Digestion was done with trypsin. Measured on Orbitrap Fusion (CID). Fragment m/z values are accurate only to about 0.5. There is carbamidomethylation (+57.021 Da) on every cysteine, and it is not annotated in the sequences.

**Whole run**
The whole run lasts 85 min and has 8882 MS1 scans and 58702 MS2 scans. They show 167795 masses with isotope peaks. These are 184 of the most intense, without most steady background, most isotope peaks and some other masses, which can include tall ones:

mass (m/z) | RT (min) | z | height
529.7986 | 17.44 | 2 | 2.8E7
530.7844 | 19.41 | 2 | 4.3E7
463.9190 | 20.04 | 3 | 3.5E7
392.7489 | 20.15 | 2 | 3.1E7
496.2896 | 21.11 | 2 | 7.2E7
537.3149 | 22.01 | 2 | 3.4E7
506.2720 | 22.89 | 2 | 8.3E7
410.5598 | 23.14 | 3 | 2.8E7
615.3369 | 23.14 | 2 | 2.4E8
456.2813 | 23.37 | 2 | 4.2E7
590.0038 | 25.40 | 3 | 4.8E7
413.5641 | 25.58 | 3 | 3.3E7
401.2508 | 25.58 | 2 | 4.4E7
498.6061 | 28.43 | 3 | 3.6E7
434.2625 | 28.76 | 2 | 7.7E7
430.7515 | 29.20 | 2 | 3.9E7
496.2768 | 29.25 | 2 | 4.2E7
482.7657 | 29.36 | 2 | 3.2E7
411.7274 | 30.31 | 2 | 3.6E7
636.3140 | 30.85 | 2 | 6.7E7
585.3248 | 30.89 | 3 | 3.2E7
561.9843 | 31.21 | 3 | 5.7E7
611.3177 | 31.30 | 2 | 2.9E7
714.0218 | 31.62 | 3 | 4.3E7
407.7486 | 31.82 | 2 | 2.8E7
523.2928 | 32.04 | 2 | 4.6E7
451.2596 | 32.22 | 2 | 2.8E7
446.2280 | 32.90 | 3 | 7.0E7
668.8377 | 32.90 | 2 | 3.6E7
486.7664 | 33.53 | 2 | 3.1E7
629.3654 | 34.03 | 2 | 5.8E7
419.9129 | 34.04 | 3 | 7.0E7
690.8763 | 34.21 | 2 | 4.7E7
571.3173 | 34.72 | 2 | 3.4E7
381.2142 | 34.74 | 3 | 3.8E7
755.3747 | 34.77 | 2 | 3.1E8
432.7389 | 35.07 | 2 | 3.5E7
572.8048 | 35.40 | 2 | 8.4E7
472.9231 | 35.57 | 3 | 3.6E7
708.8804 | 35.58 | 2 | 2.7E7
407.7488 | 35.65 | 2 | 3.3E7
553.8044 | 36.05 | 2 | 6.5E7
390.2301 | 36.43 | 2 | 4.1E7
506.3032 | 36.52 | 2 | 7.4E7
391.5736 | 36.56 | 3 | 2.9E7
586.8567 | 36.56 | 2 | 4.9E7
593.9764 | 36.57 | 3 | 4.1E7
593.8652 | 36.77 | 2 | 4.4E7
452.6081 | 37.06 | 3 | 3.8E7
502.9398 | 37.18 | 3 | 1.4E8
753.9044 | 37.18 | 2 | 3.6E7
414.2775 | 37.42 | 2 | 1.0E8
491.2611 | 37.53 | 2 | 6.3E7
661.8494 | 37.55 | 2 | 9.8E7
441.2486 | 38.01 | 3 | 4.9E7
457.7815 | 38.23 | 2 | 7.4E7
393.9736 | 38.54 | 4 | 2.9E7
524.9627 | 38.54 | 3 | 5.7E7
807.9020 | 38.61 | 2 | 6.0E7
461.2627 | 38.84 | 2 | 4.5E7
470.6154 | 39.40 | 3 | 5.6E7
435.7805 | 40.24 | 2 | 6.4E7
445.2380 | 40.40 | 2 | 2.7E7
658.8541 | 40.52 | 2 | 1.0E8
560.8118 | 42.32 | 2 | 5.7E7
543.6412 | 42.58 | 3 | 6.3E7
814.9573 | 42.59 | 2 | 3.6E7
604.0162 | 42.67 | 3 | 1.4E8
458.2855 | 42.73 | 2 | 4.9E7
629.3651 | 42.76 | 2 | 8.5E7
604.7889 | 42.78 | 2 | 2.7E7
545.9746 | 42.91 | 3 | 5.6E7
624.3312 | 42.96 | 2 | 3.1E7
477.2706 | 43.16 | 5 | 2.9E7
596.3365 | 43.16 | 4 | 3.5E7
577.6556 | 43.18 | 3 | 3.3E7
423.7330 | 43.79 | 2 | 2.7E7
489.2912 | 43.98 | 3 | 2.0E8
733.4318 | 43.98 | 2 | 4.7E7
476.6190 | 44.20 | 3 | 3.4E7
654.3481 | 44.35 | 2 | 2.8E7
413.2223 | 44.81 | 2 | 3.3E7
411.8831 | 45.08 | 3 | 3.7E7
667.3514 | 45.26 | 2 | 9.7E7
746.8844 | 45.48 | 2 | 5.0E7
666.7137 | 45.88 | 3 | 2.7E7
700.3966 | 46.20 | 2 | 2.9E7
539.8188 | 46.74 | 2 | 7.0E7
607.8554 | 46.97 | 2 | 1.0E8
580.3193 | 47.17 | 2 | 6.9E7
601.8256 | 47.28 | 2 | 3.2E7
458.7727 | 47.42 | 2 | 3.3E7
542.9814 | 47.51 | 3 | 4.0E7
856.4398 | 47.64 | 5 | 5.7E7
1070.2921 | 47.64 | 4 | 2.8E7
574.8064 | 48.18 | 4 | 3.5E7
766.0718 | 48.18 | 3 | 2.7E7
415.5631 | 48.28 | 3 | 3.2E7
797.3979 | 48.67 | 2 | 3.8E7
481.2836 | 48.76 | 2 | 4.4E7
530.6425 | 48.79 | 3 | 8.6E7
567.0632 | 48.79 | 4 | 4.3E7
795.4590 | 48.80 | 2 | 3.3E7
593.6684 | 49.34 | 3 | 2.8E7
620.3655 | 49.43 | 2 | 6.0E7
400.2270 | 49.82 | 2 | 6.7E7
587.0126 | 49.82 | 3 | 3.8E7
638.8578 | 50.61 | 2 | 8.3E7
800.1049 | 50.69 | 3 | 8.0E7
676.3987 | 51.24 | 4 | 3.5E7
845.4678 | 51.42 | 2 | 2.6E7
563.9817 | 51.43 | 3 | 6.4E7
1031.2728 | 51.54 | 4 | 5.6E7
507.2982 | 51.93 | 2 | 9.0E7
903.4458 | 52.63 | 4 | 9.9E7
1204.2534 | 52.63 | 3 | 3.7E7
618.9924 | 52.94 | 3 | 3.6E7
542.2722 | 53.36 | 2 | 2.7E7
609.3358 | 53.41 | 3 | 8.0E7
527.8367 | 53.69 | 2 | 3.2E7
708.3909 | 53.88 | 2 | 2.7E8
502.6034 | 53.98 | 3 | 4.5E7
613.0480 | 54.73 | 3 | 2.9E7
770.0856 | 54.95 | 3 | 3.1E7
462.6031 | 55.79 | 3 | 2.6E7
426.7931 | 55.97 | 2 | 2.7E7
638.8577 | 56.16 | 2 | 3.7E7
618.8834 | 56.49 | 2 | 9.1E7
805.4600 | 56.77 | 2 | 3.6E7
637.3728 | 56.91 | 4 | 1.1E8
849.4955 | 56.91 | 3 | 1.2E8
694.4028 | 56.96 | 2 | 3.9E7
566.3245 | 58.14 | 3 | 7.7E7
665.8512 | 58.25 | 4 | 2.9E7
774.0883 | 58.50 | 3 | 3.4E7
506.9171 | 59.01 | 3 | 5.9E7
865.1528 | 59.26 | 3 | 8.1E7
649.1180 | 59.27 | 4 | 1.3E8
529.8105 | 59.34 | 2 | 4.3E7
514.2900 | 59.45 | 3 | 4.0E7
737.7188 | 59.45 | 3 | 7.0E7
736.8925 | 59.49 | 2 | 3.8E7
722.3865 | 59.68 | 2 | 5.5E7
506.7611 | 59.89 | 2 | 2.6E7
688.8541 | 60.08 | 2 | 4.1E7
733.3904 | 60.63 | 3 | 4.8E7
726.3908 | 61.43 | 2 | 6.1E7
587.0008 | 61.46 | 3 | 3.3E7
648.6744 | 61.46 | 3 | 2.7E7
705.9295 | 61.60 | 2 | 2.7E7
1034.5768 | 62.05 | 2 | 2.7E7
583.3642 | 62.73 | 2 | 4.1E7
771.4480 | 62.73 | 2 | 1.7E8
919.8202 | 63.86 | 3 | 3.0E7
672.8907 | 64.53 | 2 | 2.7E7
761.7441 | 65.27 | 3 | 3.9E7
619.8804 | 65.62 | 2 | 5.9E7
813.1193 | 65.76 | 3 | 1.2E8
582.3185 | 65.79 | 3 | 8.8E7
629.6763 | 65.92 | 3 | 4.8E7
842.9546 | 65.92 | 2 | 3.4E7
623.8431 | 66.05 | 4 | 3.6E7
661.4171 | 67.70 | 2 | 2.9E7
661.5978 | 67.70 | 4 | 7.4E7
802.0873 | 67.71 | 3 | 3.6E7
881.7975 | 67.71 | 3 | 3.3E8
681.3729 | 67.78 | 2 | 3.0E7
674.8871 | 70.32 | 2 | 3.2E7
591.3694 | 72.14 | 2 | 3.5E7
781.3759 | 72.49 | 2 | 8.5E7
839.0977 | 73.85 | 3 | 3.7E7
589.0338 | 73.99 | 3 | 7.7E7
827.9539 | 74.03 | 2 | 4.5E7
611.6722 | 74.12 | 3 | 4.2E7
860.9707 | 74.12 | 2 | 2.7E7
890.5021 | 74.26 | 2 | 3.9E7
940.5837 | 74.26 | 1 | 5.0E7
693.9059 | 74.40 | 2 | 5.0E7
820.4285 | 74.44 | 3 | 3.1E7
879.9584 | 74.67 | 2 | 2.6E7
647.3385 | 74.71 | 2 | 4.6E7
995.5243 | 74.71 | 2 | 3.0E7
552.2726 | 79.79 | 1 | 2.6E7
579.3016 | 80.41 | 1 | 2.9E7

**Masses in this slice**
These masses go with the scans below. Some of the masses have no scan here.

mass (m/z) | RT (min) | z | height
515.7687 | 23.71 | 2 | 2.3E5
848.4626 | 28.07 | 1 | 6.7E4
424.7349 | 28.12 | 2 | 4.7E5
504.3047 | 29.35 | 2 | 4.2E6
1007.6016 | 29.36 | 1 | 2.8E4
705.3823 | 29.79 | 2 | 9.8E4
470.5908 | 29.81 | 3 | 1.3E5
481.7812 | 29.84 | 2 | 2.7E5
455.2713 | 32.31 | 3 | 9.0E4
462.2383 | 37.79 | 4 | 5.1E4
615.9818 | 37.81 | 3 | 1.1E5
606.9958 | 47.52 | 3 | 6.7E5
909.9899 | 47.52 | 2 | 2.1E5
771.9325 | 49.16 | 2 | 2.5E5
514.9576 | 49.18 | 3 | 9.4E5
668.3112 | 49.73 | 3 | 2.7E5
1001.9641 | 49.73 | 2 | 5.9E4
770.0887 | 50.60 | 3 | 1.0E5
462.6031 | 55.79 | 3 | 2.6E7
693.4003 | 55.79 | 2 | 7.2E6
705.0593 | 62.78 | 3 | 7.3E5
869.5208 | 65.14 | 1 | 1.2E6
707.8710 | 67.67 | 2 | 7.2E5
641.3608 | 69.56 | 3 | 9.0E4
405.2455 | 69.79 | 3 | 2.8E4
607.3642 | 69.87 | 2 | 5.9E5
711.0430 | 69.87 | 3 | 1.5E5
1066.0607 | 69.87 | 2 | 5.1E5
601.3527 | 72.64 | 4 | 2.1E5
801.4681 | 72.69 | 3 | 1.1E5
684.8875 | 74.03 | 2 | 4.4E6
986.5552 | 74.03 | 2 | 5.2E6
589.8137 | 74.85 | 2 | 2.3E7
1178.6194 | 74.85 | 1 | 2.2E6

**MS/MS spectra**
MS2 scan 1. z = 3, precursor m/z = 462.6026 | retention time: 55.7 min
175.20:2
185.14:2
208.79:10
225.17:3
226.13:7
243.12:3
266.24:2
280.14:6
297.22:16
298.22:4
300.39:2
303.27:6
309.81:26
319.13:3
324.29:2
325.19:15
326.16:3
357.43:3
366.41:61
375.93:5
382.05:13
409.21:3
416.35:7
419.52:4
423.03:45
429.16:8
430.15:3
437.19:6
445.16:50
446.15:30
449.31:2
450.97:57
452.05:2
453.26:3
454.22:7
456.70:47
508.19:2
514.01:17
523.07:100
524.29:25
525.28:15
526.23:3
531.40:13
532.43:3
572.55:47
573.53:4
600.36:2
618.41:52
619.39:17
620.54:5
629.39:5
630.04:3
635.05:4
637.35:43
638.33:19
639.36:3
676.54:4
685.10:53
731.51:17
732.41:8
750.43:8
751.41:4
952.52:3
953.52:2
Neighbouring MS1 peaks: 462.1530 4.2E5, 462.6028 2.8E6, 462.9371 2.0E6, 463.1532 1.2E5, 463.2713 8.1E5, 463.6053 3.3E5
Sequences that fit:
1) QNVEALLSDLKR (high)
Peak annotations:
175.20 y1
303.27 y2
416.35 y3
208.79 y3(2+)
531.40 y4
618.41 y5
309.81 y5(2+)
731.51 y6
366.41 y6(2+)
423.03 y7(2+)
523.07 y9(2+)
572.55 y10(2+)
382.05 y10(3+)
629.39 y11(2+)
243.12 b2
600.36 y5-18
514.01 y9-18(2+)
225.17 b2-18
226.13 b2-17
324.29 b3-18
325.19 b3-17
453.26 b4-18
454.22 b4-17
456.70 p-18(3+)
532.43 y4 isotope
619.39 y5 isotope
732.41 y6 isotope

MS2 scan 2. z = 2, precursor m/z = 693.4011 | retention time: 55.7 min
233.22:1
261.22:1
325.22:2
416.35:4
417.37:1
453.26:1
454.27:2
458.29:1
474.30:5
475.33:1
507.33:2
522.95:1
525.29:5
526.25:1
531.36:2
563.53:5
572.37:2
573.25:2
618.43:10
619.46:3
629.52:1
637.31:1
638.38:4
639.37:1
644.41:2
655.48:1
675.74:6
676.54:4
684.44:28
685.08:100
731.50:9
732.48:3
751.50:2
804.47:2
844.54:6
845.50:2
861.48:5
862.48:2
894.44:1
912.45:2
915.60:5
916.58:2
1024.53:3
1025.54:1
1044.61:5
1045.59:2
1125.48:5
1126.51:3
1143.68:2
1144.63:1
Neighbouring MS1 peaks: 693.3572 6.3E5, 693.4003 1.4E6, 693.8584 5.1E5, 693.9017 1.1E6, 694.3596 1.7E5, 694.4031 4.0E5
The same neutral mass as scan 1, in a different charge state and at about the same time. Shared peaks include scan 1's y3, y4, y5 and y6.
Sequences that fit:
1) QNVEALLSDLKR (high)
Peak annotations:
416.35 y3
531.36 y4
618.43 y5
731.50 y6
844.54 y7
915.60 y8
1044.61 y9
1143.68 y10
454.27 b4-17
525.29 b5-17
638.38 b6-17
684.44 p-18(2+)
417.37 y3 isotope
526.25 b5-17 isotope
619.46 y5 isotope
639.37 b6-17 isotope
732.48 y6 isotope
845.50 y7 isotope
916.58 y8 isotope
1045.59 y9 isotope
1144.63 y10 isotope

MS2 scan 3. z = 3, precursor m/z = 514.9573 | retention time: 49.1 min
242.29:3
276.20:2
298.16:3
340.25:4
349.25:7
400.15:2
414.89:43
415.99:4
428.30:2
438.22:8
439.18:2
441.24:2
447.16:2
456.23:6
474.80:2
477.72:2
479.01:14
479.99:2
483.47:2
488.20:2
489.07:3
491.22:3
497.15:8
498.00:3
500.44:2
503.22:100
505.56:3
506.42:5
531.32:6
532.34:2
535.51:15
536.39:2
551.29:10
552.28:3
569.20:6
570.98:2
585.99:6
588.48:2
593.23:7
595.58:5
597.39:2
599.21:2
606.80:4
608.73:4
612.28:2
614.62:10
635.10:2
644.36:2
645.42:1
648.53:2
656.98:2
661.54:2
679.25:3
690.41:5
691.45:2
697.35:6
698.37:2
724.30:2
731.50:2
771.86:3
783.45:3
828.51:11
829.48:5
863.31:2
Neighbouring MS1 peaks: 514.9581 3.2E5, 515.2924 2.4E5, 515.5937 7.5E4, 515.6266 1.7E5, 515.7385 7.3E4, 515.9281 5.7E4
Sequences that fit:
1) EGEGTLKPSLDLVGK (high)
Peak annotations:
531.32 y5
731.50 y7
828.51 y8
414.89 y8(2+)
479.01 y9(2+)
535.51 y10(2+)
585.99 y11(2+)
614.62 y12(2+)
298.16 b3-18
456.23 b5-18
532.34 y5 isotope
829.48 y8 isotope

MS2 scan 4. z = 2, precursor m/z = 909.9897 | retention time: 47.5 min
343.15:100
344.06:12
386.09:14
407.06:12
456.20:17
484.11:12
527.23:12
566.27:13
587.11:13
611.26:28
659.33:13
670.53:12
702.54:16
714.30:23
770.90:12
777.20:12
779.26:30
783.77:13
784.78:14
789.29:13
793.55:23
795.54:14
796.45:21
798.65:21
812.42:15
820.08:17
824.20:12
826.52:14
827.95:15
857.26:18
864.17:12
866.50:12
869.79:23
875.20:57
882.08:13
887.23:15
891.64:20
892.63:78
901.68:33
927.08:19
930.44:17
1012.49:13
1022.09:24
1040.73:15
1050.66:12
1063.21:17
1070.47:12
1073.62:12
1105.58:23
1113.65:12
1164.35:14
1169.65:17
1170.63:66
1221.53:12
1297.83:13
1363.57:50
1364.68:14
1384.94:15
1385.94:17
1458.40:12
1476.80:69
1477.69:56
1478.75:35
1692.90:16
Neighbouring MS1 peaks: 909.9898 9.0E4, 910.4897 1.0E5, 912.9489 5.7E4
Sequences that fit:
1) YAEASKEELEAAAIPVK (high)
Peak annotations:
343.15 y3
456.20 y4
527.23 y5
798.65 y8
1040.73 y10
1169.65 y11
1297.83 y12
1384.94 y13
779.26 b7
1221.53 b11
1363.57 b13
1476.80 b14
407.06 a4
1364.68 b13 isotope
1477.69 b14 isotope

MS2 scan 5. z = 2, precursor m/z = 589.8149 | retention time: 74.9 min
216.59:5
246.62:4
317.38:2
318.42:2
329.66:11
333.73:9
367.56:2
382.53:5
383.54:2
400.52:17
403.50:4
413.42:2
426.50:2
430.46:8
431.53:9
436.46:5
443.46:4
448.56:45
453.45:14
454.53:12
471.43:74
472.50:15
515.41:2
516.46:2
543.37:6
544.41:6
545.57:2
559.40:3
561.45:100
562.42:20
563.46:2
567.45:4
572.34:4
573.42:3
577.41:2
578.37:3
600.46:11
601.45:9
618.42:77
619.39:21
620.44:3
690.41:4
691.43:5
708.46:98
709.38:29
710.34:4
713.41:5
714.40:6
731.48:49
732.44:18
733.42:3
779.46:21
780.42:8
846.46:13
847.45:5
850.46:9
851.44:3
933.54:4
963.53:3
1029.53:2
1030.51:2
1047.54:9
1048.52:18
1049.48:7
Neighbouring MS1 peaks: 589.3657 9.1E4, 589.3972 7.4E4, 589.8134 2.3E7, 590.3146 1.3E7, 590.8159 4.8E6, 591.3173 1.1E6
Sequences that fit:
1) SQLAAFLDSNI (high)
Peak annotations:
448.56 y4
561.45 y5
708.46 y6
779.46 y7
850.46 y8
963.53 y9
400.52 b4
471.43 b5
618.42 b6
731.48 b7
846.46 b8
933.54 b9
1047.54 b10
543.37 y5-18
690.41 y6-18
691.43 y6-17
453.45 b5-18
600.46 b6-18
713.41 b7-18
714.40 b7-17
1029.53 b10-18
472.50 b5 isotope
562.42 y5 isotope
619.39 b6 isotope
709.38 y6 isotope
732.44 b7 isotope
780.42 y7 isotope
847.45 b8 isotope
851.44 y8 isotope

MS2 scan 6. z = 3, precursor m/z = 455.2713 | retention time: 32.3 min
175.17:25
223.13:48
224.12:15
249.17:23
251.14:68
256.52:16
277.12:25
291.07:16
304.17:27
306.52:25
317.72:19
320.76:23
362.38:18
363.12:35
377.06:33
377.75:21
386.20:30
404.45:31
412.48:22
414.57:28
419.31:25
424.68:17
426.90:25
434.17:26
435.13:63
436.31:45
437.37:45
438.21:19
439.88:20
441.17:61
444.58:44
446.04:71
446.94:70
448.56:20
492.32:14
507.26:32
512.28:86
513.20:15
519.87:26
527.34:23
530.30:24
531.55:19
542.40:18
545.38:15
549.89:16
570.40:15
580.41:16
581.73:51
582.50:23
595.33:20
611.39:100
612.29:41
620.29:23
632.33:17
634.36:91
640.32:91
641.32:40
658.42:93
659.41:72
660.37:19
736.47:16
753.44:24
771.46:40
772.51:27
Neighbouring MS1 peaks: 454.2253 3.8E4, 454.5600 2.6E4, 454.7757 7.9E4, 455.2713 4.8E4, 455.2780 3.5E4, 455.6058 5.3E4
Sequences that fit:
1) ERLQIIVAHER (high)
Peak annotations:
175.17 y1
304.17 y2
441.17 y3
512.28 y4
611.39 y5
306.52 y5(2+)
363.12 y6(2+)
419.31 y7(2+)
527.34 b4
640.32 b5
320.76 b5(2+)
753.44 b6
377.06 b6(2+)
426.90 b7(2+)
595.33 b10(2+)
513.20 y4 isotope
612.29 y5 isotope
641.32 b5 isotope

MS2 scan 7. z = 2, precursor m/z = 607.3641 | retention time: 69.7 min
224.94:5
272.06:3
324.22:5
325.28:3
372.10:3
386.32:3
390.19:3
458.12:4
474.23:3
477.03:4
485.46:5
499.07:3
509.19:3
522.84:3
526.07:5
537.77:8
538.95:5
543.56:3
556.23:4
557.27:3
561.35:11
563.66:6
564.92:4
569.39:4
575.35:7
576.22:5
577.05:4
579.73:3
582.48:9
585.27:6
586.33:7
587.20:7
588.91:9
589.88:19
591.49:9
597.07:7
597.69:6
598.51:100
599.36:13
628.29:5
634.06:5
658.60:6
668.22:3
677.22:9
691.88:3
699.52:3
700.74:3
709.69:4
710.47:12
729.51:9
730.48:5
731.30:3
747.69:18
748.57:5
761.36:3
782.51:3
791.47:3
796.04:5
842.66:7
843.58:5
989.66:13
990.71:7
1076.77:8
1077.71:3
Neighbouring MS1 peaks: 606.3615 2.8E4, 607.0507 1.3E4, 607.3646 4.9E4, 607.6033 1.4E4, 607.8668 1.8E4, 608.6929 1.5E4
Sequences that fit:
1) HSFIASLLGIR (high)
Peak annotations:
729.51 y7
842.66 y8
989.66 y9
1076.77 y10
485.46 b4
598.51 p-18(2+)
730.48 y7 isotope
990.71 y9 isotope
1077.71 y10 isotope

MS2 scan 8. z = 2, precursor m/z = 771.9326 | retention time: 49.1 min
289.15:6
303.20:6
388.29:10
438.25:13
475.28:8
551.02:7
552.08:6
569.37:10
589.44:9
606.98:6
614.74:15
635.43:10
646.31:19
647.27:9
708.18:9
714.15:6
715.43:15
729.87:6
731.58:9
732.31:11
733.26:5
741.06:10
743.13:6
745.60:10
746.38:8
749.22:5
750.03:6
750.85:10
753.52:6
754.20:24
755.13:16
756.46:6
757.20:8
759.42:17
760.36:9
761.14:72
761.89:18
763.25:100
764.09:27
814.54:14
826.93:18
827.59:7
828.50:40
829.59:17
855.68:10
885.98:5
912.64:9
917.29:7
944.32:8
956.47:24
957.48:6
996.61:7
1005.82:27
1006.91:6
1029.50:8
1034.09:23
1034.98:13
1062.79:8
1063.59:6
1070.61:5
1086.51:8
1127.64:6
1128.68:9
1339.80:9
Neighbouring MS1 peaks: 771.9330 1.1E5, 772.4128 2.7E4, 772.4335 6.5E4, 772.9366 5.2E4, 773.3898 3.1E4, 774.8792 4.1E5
Sequences that fit:
1) EGEGTLKPSLDLVGK (high)
Peak annotations:
303.20 y3
731.58 y7
828.50 y8
956.47 y9
715.43 b7
1127.64 b11
1339.80 b13
569.37 b6-18
763.25 p-18(2+)
829.59 y8 isotope
957.48 y9 isotope

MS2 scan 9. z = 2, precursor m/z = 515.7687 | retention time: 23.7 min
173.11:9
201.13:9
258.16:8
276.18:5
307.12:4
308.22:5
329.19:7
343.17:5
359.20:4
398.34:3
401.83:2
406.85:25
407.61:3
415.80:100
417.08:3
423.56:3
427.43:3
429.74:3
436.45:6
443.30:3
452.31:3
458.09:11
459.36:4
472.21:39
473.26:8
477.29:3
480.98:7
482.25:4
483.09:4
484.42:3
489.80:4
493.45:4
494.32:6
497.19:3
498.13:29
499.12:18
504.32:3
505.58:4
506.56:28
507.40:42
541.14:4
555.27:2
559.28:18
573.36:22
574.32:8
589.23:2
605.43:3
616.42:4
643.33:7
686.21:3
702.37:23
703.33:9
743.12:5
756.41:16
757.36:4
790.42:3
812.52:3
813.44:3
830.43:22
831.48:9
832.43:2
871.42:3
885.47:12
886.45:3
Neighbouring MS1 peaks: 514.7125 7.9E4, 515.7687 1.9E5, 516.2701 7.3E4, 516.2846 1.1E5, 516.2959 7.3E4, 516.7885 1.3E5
Sequences that fit:
1) SIQETPAER (medium)
Peak annotations:
472.21 y4
573.36 y5
702.37 y6
830.43 y7
415.80 y7(2+)
201.13 b2
329.19 b3
458.09 b4
559.28 b5
555.27 y5-18
406.85 y7-18(2+)
173.11 a2
506.56 p-18(2+)
473.26 y4 isotope
574.32 y5 isotope
703.33 y6 isotope
831.48 y7 isotope

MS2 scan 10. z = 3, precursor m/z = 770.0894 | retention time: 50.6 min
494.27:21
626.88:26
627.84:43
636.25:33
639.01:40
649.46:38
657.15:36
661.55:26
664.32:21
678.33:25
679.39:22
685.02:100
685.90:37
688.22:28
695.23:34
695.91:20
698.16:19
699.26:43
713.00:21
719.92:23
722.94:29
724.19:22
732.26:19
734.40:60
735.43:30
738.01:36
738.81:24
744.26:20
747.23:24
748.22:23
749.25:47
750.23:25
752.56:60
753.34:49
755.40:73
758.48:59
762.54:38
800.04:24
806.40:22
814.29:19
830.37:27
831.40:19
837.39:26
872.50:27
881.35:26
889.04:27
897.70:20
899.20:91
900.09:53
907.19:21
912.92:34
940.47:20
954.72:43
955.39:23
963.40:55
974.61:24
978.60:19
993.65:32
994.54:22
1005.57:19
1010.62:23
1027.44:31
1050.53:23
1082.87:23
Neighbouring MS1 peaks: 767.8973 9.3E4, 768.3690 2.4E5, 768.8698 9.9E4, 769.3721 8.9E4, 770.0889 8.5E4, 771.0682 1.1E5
Sequences that fit:
1) AALKQHYEDRLAYLYGQIR (medium)
Peak annotations:
636.25 y5
626.88 y10(2+)
830.37 y13(2+)
899.20 y14(2+)
963.40 y15(2+)
1027.44 y16(2+)
649.46 b6
699.26 b12(2+)
749.25 y6 or y12(2+)

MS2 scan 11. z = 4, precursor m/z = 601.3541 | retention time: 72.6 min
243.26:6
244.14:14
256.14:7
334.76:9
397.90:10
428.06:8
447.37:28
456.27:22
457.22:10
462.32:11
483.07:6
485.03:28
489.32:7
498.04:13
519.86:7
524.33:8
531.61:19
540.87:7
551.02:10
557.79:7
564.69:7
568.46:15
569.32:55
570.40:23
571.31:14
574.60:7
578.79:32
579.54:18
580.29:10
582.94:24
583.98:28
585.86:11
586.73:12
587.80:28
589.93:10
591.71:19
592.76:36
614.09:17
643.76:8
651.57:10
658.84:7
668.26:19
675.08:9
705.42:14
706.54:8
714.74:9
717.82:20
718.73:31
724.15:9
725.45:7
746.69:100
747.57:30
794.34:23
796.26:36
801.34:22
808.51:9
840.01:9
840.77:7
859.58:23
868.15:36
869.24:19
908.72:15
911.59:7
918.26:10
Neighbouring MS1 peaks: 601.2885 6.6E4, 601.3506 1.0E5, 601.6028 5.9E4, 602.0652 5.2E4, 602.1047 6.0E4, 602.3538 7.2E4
Sequences that fit:
1) RGELLVGSVGPWLVDPLVRDPK (high)
Peak annotations:
244.14 y2
519.86 y9(2+)
717.82 y12(2+)
746.69 y13(2+)
796.26 y14(2+)
868.15 y16(2+)
569.32 b5
668.26 b6
334.76 b6(2+)
725.45 b7
911.59 b9
794.34 b8-18
524.33 b11-18(2+)
456.27 b4 or b9(2+)
570.40 b5 isotope

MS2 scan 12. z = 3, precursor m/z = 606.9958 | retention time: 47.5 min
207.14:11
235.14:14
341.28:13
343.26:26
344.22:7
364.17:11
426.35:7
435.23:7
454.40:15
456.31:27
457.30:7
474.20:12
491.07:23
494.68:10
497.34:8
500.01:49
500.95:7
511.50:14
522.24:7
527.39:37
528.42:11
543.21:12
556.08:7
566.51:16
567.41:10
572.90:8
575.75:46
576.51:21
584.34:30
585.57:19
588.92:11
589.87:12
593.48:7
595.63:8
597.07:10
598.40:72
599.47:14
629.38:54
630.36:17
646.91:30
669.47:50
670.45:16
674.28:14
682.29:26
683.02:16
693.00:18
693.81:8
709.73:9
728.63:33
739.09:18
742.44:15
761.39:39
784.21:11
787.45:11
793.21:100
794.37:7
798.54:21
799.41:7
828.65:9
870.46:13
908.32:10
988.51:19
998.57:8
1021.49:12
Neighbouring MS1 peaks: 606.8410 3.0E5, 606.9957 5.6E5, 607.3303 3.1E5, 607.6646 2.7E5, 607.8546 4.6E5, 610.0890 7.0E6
The same neutral mass as scan 4, at another charge and at about the same time. Shared peaks include that scan's y3, y4, y5 and y8.
Sequences that fit:
1) YAEASKEELEAAAIPVK (high)
Peak annotations:
343.26 y3
456.31 y4
527.39 y5
598.40 y6
669.47 y7
798.54 y8
693.00 y13(2+)
728.63 y14(2+)
793.21 y15(2+)
828.65 y16(2+)
235.14 b2
364.17 b3
435.23 b4
522.24 b5
1021.49 b9
511.50 b9(2+)
575.75 b10(2+)
646.91 b12(2+)
682.29 b13(2+)
739.09 b14(2+)
787.45 b15(2+)
761.39 b7-18
207.14 a2
457.30 y4 isotope
528.42 y5 isotope
599.47 y6 isotope
670.45 y7 isotope
799.41 y8 isotope

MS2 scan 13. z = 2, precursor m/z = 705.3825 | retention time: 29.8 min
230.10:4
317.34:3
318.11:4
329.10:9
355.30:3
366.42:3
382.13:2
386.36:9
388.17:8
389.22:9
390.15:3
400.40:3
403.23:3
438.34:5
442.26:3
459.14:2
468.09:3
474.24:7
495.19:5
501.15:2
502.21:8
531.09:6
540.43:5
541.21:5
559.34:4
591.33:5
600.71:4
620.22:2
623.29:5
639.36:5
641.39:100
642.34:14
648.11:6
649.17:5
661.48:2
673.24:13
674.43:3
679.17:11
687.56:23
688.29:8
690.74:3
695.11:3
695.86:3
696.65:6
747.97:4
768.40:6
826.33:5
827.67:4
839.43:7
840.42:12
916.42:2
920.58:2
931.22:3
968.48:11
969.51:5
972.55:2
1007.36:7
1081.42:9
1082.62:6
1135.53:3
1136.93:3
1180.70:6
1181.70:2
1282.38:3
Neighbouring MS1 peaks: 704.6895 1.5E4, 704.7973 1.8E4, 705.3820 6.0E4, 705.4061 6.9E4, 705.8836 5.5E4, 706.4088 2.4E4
Sequences that fit:
1) TQVIEAEVHQAGK (high)
Peak annotations:
403.23 y4
540.43 y5
639.36 y6
768.40 y7
839.43 y8
968.48 y9
1081.42 y10
1180.70 y11
230.10 b2
329.10 b3
442.26 b4
1135.53 b10
969.51 y9 isotope
1082.62 y10 isotope
1181.70 y11 isotope

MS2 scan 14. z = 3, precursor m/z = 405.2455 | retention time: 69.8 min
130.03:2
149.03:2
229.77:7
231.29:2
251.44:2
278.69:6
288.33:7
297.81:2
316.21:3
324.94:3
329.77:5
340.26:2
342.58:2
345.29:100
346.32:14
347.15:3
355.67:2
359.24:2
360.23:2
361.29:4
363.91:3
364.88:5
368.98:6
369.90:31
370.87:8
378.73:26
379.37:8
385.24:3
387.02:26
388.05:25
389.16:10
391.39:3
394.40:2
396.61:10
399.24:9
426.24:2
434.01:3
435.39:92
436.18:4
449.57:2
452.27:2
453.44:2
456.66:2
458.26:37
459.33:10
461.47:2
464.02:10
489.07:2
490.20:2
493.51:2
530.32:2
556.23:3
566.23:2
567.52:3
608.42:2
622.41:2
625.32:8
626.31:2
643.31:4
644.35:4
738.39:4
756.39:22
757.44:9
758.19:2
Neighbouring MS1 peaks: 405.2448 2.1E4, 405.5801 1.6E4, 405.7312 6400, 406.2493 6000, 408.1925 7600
Sequences that fit:
1) HSFIASLLGIR (high)
Peak annotations:
288.33 y2
345.29 y3
458.26 y4
329.77 y6(2+)
556.23 b5
278.69 b5(2+)
643.31 b6
756.39 b7
378.73 b7(2+)
435.39 b8(2+)
464.02 b9(2+)
625.32 b6-18
738.39 b7-18
369.90 b7-18(2+)
399.24 p-18(3+)
459.33 y4 isotope
626.31 b6-18 isotope
757.44 b7 isotope

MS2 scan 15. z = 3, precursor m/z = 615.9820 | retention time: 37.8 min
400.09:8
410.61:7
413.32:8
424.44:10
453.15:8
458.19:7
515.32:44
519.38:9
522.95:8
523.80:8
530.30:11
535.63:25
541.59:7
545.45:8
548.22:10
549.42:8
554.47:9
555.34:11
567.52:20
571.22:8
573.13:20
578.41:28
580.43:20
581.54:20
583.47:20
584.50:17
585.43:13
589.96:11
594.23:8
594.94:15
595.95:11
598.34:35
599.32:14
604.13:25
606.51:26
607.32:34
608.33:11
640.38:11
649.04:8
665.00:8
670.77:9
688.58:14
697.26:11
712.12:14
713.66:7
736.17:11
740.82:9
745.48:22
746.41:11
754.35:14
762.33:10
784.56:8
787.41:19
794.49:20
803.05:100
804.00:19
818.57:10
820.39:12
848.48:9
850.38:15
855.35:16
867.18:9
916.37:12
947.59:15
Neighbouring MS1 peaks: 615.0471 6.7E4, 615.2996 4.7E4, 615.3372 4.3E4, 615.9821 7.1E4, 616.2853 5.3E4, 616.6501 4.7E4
Sequences that fit:
1) LKDTKTNEEFFQSMK (high)
Peak annotations:
640.38 y5
787.41 y6
916.37 y7
580.43 y9(2+)
745.48 y12(2+)
803.05 y13(2+)
867.18 y14(2+)
458.19 b4
530.30 b9(2+)
604.13 b10(2+)
850.38 b14(2+)
571.22 y9-18(2+)

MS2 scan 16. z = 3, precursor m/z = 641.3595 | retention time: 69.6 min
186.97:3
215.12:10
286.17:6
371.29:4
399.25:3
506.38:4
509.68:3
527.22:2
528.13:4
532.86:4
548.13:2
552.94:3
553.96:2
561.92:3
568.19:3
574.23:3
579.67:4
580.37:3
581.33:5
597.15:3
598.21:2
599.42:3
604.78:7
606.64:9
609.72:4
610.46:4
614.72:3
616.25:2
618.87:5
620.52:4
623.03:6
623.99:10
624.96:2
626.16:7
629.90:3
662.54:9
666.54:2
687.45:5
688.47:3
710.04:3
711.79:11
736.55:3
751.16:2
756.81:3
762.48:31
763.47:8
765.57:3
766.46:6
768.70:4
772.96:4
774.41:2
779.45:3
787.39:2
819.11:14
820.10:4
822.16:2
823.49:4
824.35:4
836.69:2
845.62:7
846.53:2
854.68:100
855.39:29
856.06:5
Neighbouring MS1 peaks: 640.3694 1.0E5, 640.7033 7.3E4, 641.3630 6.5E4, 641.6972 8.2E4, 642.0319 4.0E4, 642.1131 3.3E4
Sequences that fit:
1) TLALTVFDRSMIQAVEK (high)
Peak annotations:
574.23 y5
687.45 y6
662.54 y11(2+)
711.79 y12(2+)
762.48 y13(2+)
819.11 y14(2+)
854.68 y15(2+)
215.12 b2
286.17 b3
399.25 b4
599.42 b6
688.47 y6 isotope

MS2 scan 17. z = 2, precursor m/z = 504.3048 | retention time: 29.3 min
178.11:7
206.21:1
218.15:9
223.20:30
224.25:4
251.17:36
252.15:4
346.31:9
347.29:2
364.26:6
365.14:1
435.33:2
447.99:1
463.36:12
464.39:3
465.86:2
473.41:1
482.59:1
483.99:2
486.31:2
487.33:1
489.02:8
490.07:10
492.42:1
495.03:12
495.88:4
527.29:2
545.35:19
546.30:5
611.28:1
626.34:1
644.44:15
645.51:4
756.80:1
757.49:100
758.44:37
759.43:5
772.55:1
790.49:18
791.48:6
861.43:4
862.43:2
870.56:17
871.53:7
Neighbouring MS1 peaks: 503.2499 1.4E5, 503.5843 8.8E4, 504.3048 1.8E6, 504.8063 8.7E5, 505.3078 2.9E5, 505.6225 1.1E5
Sequences that fit:
1) HILVPTEAK (high)
Peak annotations:
218.15 y2
545.35 y5
644.44 y6
757.49 y7
870.56 y8
251.17 b2
364.26 b3
463.36 b4
790.49 b7
861.43 b8
346.31 b3-18
223.20 a2
365.14 b3 isotope
464.39 b4 isotope
546.30 y5 isotope
645.51 y6 isotope
758.44 y7 isotope
791.48 b7 isotope
862.43 b8 isotope
871.53 y8 isotope

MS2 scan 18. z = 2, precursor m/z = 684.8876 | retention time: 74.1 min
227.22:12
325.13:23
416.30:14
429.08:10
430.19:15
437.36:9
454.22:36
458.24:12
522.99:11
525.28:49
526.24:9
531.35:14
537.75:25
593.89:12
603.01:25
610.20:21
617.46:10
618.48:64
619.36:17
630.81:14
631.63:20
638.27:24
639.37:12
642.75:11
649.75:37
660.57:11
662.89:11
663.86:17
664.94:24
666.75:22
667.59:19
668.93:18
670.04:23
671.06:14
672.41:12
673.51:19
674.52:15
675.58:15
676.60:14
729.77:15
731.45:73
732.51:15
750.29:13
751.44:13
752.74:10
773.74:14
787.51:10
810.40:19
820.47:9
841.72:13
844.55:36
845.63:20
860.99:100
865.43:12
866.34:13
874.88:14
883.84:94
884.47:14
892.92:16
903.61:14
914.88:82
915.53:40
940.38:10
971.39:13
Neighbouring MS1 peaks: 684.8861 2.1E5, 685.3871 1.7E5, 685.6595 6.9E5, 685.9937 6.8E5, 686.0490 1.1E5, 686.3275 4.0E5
Relative to scan 1, this peptide measures about 17.03 Da lighter. The peaks in common include scan 1's y3, y4, y5, y6 and y9(2+).
Sequences that fit:
1) [-17.0265]-QNVEALLSDLKR (high)
Peak annotations:
416.30 y3
531.35 y4
618.48 y5
731.45 y6
844.55 y7
915.53 y8
522.99 y9(2+)
325.13 b3
454.22 b4
525.28 b5
638.27 b6
751.44 b7
820.47 b8-18
526.24 b5 isotope
619.36 y5 isotope
639.37 b6 isotope
732.51 y6 isotope
845.63 y7 isotope

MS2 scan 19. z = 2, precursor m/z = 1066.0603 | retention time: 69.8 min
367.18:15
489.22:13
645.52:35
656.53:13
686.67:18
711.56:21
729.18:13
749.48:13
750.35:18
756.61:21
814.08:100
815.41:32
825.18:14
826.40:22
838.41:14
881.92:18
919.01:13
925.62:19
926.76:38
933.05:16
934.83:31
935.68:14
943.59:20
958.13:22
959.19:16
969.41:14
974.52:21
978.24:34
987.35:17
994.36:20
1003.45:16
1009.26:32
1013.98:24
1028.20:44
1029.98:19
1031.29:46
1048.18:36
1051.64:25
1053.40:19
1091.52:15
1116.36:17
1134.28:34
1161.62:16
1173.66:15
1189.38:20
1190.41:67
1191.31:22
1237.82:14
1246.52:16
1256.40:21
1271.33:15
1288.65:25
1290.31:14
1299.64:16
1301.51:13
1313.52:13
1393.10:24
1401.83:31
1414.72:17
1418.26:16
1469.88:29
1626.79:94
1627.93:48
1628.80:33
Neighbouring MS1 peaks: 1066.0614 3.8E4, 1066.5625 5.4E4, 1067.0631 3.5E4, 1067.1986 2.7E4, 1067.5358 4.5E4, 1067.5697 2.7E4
Sequences that fit:
1) ATFANPQLVNEMAVVDGQVK (fairly high)
Peak annotations:
645.52 y6
815.41 y8
1189.38 y11
1288.65 y12
1401.83 y13
1626.79 y15
814.08 y15(2+)
826.40 b8-17
925.62 b9-17
1299.64 b12-17
1627.93 y15 isotope

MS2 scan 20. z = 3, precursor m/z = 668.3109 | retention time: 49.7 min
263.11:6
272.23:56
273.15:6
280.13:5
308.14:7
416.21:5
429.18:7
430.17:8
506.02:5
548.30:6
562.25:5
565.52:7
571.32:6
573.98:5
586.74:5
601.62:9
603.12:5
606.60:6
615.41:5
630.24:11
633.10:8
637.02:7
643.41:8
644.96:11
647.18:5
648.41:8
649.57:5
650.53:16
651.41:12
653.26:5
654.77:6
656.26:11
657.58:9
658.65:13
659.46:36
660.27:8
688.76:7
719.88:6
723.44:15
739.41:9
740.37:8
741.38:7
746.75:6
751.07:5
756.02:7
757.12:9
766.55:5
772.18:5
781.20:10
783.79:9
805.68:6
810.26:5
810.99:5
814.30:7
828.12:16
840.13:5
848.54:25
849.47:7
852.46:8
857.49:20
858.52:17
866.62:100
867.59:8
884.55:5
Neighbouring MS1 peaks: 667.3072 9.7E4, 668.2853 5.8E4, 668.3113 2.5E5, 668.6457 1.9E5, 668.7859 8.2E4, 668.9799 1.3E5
Sequences that fit:
1) CFEDDNVIHVSNSVDPR (high)
Peak annotations:
272.23 y2
562.25 y10(2+)
783.79 y14(2+)
848.54 y15(2+)
308.14 b2
781.20 b6
658.65 b11(2+)
866.62 b15(2+)
857.49 b15-18(2+)
280.13 a2

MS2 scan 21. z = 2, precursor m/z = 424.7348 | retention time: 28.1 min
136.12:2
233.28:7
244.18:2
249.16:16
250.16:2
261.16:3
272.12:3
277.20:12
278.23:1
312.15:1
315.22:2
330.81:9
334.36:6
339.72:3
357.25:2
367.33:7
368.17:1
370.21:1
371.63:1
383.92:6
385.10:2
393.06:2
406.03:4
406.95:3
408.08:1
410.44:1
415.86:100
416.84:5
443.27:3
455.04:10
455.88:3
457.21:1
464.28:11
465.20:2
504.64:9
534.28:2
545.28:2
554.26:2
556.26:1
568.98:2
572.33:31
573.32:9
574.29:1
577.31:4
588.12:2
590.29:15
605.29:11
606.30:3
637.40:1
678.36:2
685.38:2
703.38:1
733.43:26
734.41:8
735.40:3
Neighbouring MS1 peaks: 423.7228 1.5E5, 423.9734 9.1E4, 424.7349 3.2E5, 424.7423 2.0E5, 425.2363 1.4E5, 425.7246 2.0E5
Sequences that fit:
1) YLEQAKP (high)
Peak annotations:
443.27 y4
572.33 y5
685.38 y6
277.20 b2
534.28 b4
605.29 b5
733.43 b6
249.16 a2
577.31 a5
415.86 p-18(2+)
573.32 y5 isotope
606.30 b5 isotope
734.41 b6 isotope

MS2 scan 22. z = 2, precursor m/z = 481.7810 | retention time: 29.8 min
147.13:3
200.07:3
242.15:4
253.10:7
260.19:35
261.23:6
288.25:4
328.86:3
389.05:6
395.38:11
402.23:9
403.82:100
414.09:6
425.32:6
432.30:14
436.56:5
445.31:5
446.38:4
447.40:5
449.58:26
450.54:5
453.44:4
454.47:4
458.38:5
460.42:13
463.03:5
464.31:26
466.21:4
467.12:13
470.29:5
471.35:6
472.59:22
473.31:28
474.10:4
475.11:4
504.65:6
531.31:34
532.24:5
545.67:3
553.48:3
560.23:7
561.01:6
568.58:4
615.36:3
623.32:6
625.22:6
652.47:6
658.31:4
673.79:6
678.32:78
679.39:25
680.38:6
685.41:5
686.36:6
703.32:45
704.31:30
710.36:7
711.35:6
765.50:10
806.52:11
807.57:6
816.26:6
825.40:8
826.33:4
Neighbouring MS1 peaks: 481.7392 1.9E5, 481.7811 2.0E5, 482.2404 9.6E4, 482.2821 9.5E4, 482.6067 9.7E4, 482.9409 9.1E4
Sequences that fit:
1) GVKFENIR (high)
Peak annotations:
288.25 y2
402.23 y3
531.31 y4
678.32 y5
806.52 y6
403.82 y6(2+)
432.30 b4
658.31 b6-17
472.59 p-18(2+)
532.24 y4 isotope
679.39 y5 isotope
807.57 y6 isotope

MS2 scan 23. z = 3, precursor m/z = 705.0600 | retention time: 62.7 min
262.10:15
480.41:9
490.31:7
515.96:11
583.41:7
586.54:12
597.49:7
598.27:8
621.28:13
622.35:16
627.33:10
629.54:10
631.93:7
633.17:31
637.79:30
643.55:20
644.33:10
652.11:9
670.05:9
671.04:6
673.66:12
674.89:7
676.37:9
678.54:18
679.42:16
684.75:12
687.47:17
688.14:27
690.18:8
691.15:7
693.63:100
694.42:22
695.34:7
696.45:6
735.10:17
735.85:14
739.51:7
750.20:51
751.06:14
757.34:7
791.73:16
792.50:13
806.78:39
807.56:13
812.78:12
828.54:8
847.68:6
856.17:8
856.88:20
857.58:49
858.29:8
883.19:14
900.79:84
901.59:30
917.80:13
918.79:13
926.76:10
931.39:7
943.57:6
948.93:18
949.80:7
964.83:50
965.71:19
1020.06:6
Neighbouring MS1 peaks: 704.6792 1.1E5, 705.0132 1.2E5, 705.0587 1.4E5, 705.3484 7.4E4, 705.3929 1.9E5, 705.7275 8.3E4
Sequences that fit:
1) ANQSTLIQQVAAREILDSR (high)
Peak annotations:
262.10 y2
490.31 y4
480.41 y8(2+)
515.96 y9(2+)
629.54 y11(2+)
693.63 y12(2+)
750.20 y13(2+)
806.78 y14(2+)
856.88 y15(2+)
900.79 y16(2+)
964.83 y17(2+)
643.55 y17(3+)
812.78 b15(2+)
926.76 b17(2+)
598.27 b6-17
828.54 a8

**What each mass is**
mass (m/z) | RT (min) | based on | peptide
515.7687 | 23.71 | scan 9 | SIQETPAER (uncertain)
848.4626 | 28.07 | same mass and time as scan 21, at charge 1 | YLEQAKP
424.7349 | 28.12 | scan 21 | YLEQAKP
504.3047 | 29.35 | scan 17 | HILVPTEAK
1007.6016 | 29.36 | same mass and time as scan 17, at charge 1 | HILVPTEAK
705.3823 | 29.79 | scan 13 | TQVIEAEVHQAGK
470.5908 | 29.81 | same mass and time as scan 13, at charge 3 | TQVIEAEVHQAGK
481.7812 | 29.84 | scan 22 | GVKFENIR
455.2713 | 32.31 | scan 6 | ERLQIIVAHER
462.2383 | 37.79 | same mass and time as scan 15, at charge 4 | LKDTKTNEEFFQSMK
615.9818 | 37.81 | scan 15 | LKDTKTNEEFFQSMK
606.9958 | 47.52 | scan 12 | YAEASKEELEAAAIPVK
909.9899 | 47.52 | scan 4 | YAEASKEELEAAAIPVK
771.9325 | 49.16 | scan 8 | EGEGTLKPSLDLVGK
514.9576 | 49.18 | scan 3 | EGEGTLKPSLDLVGK
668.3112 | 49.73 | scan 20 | CFEDDNVIHVSNSVDPR
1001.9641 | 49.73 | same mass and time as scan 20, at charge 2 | CFEDDNVIHVSNSVDPR
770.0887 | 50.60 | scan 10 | AALKQHYEDRLAYLYGQIR (uncertain)
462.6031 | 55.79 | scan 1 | QNVEALLSDLKR
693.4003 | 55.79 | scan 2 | QNVEALLSDLKR
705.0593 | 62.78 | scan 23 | ANQSTLIQQVAAREILDSR
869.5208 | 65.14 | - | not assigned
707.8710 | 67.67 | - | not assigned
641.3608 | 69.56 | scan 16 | TLALTVFDRSMIQAVEK
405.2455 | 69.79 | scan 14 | HSFIASLLGIR
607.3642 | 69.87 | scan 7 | HSFIASLLGIR
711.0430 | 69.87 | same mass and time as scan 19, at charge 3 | ATFANPQLVNEMAVVDGQVK
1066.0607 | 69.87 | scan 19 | ATFANPQLVNEMAVVDGQVK
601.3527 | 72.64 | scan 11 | RGELLVGSVGPWLVDPLVRDPK
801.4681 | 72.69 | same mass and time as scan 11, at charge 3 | RGELLVGSVGPWLVDPLVRDPK
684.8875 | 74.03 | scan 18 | [-17.0265]-QNVEALLSDLKR
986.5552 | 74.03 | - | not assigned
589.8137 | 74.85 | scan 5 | SQLAAFLDSNI
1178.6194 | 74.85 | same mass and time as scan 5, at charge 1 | SQLAAFLDSNI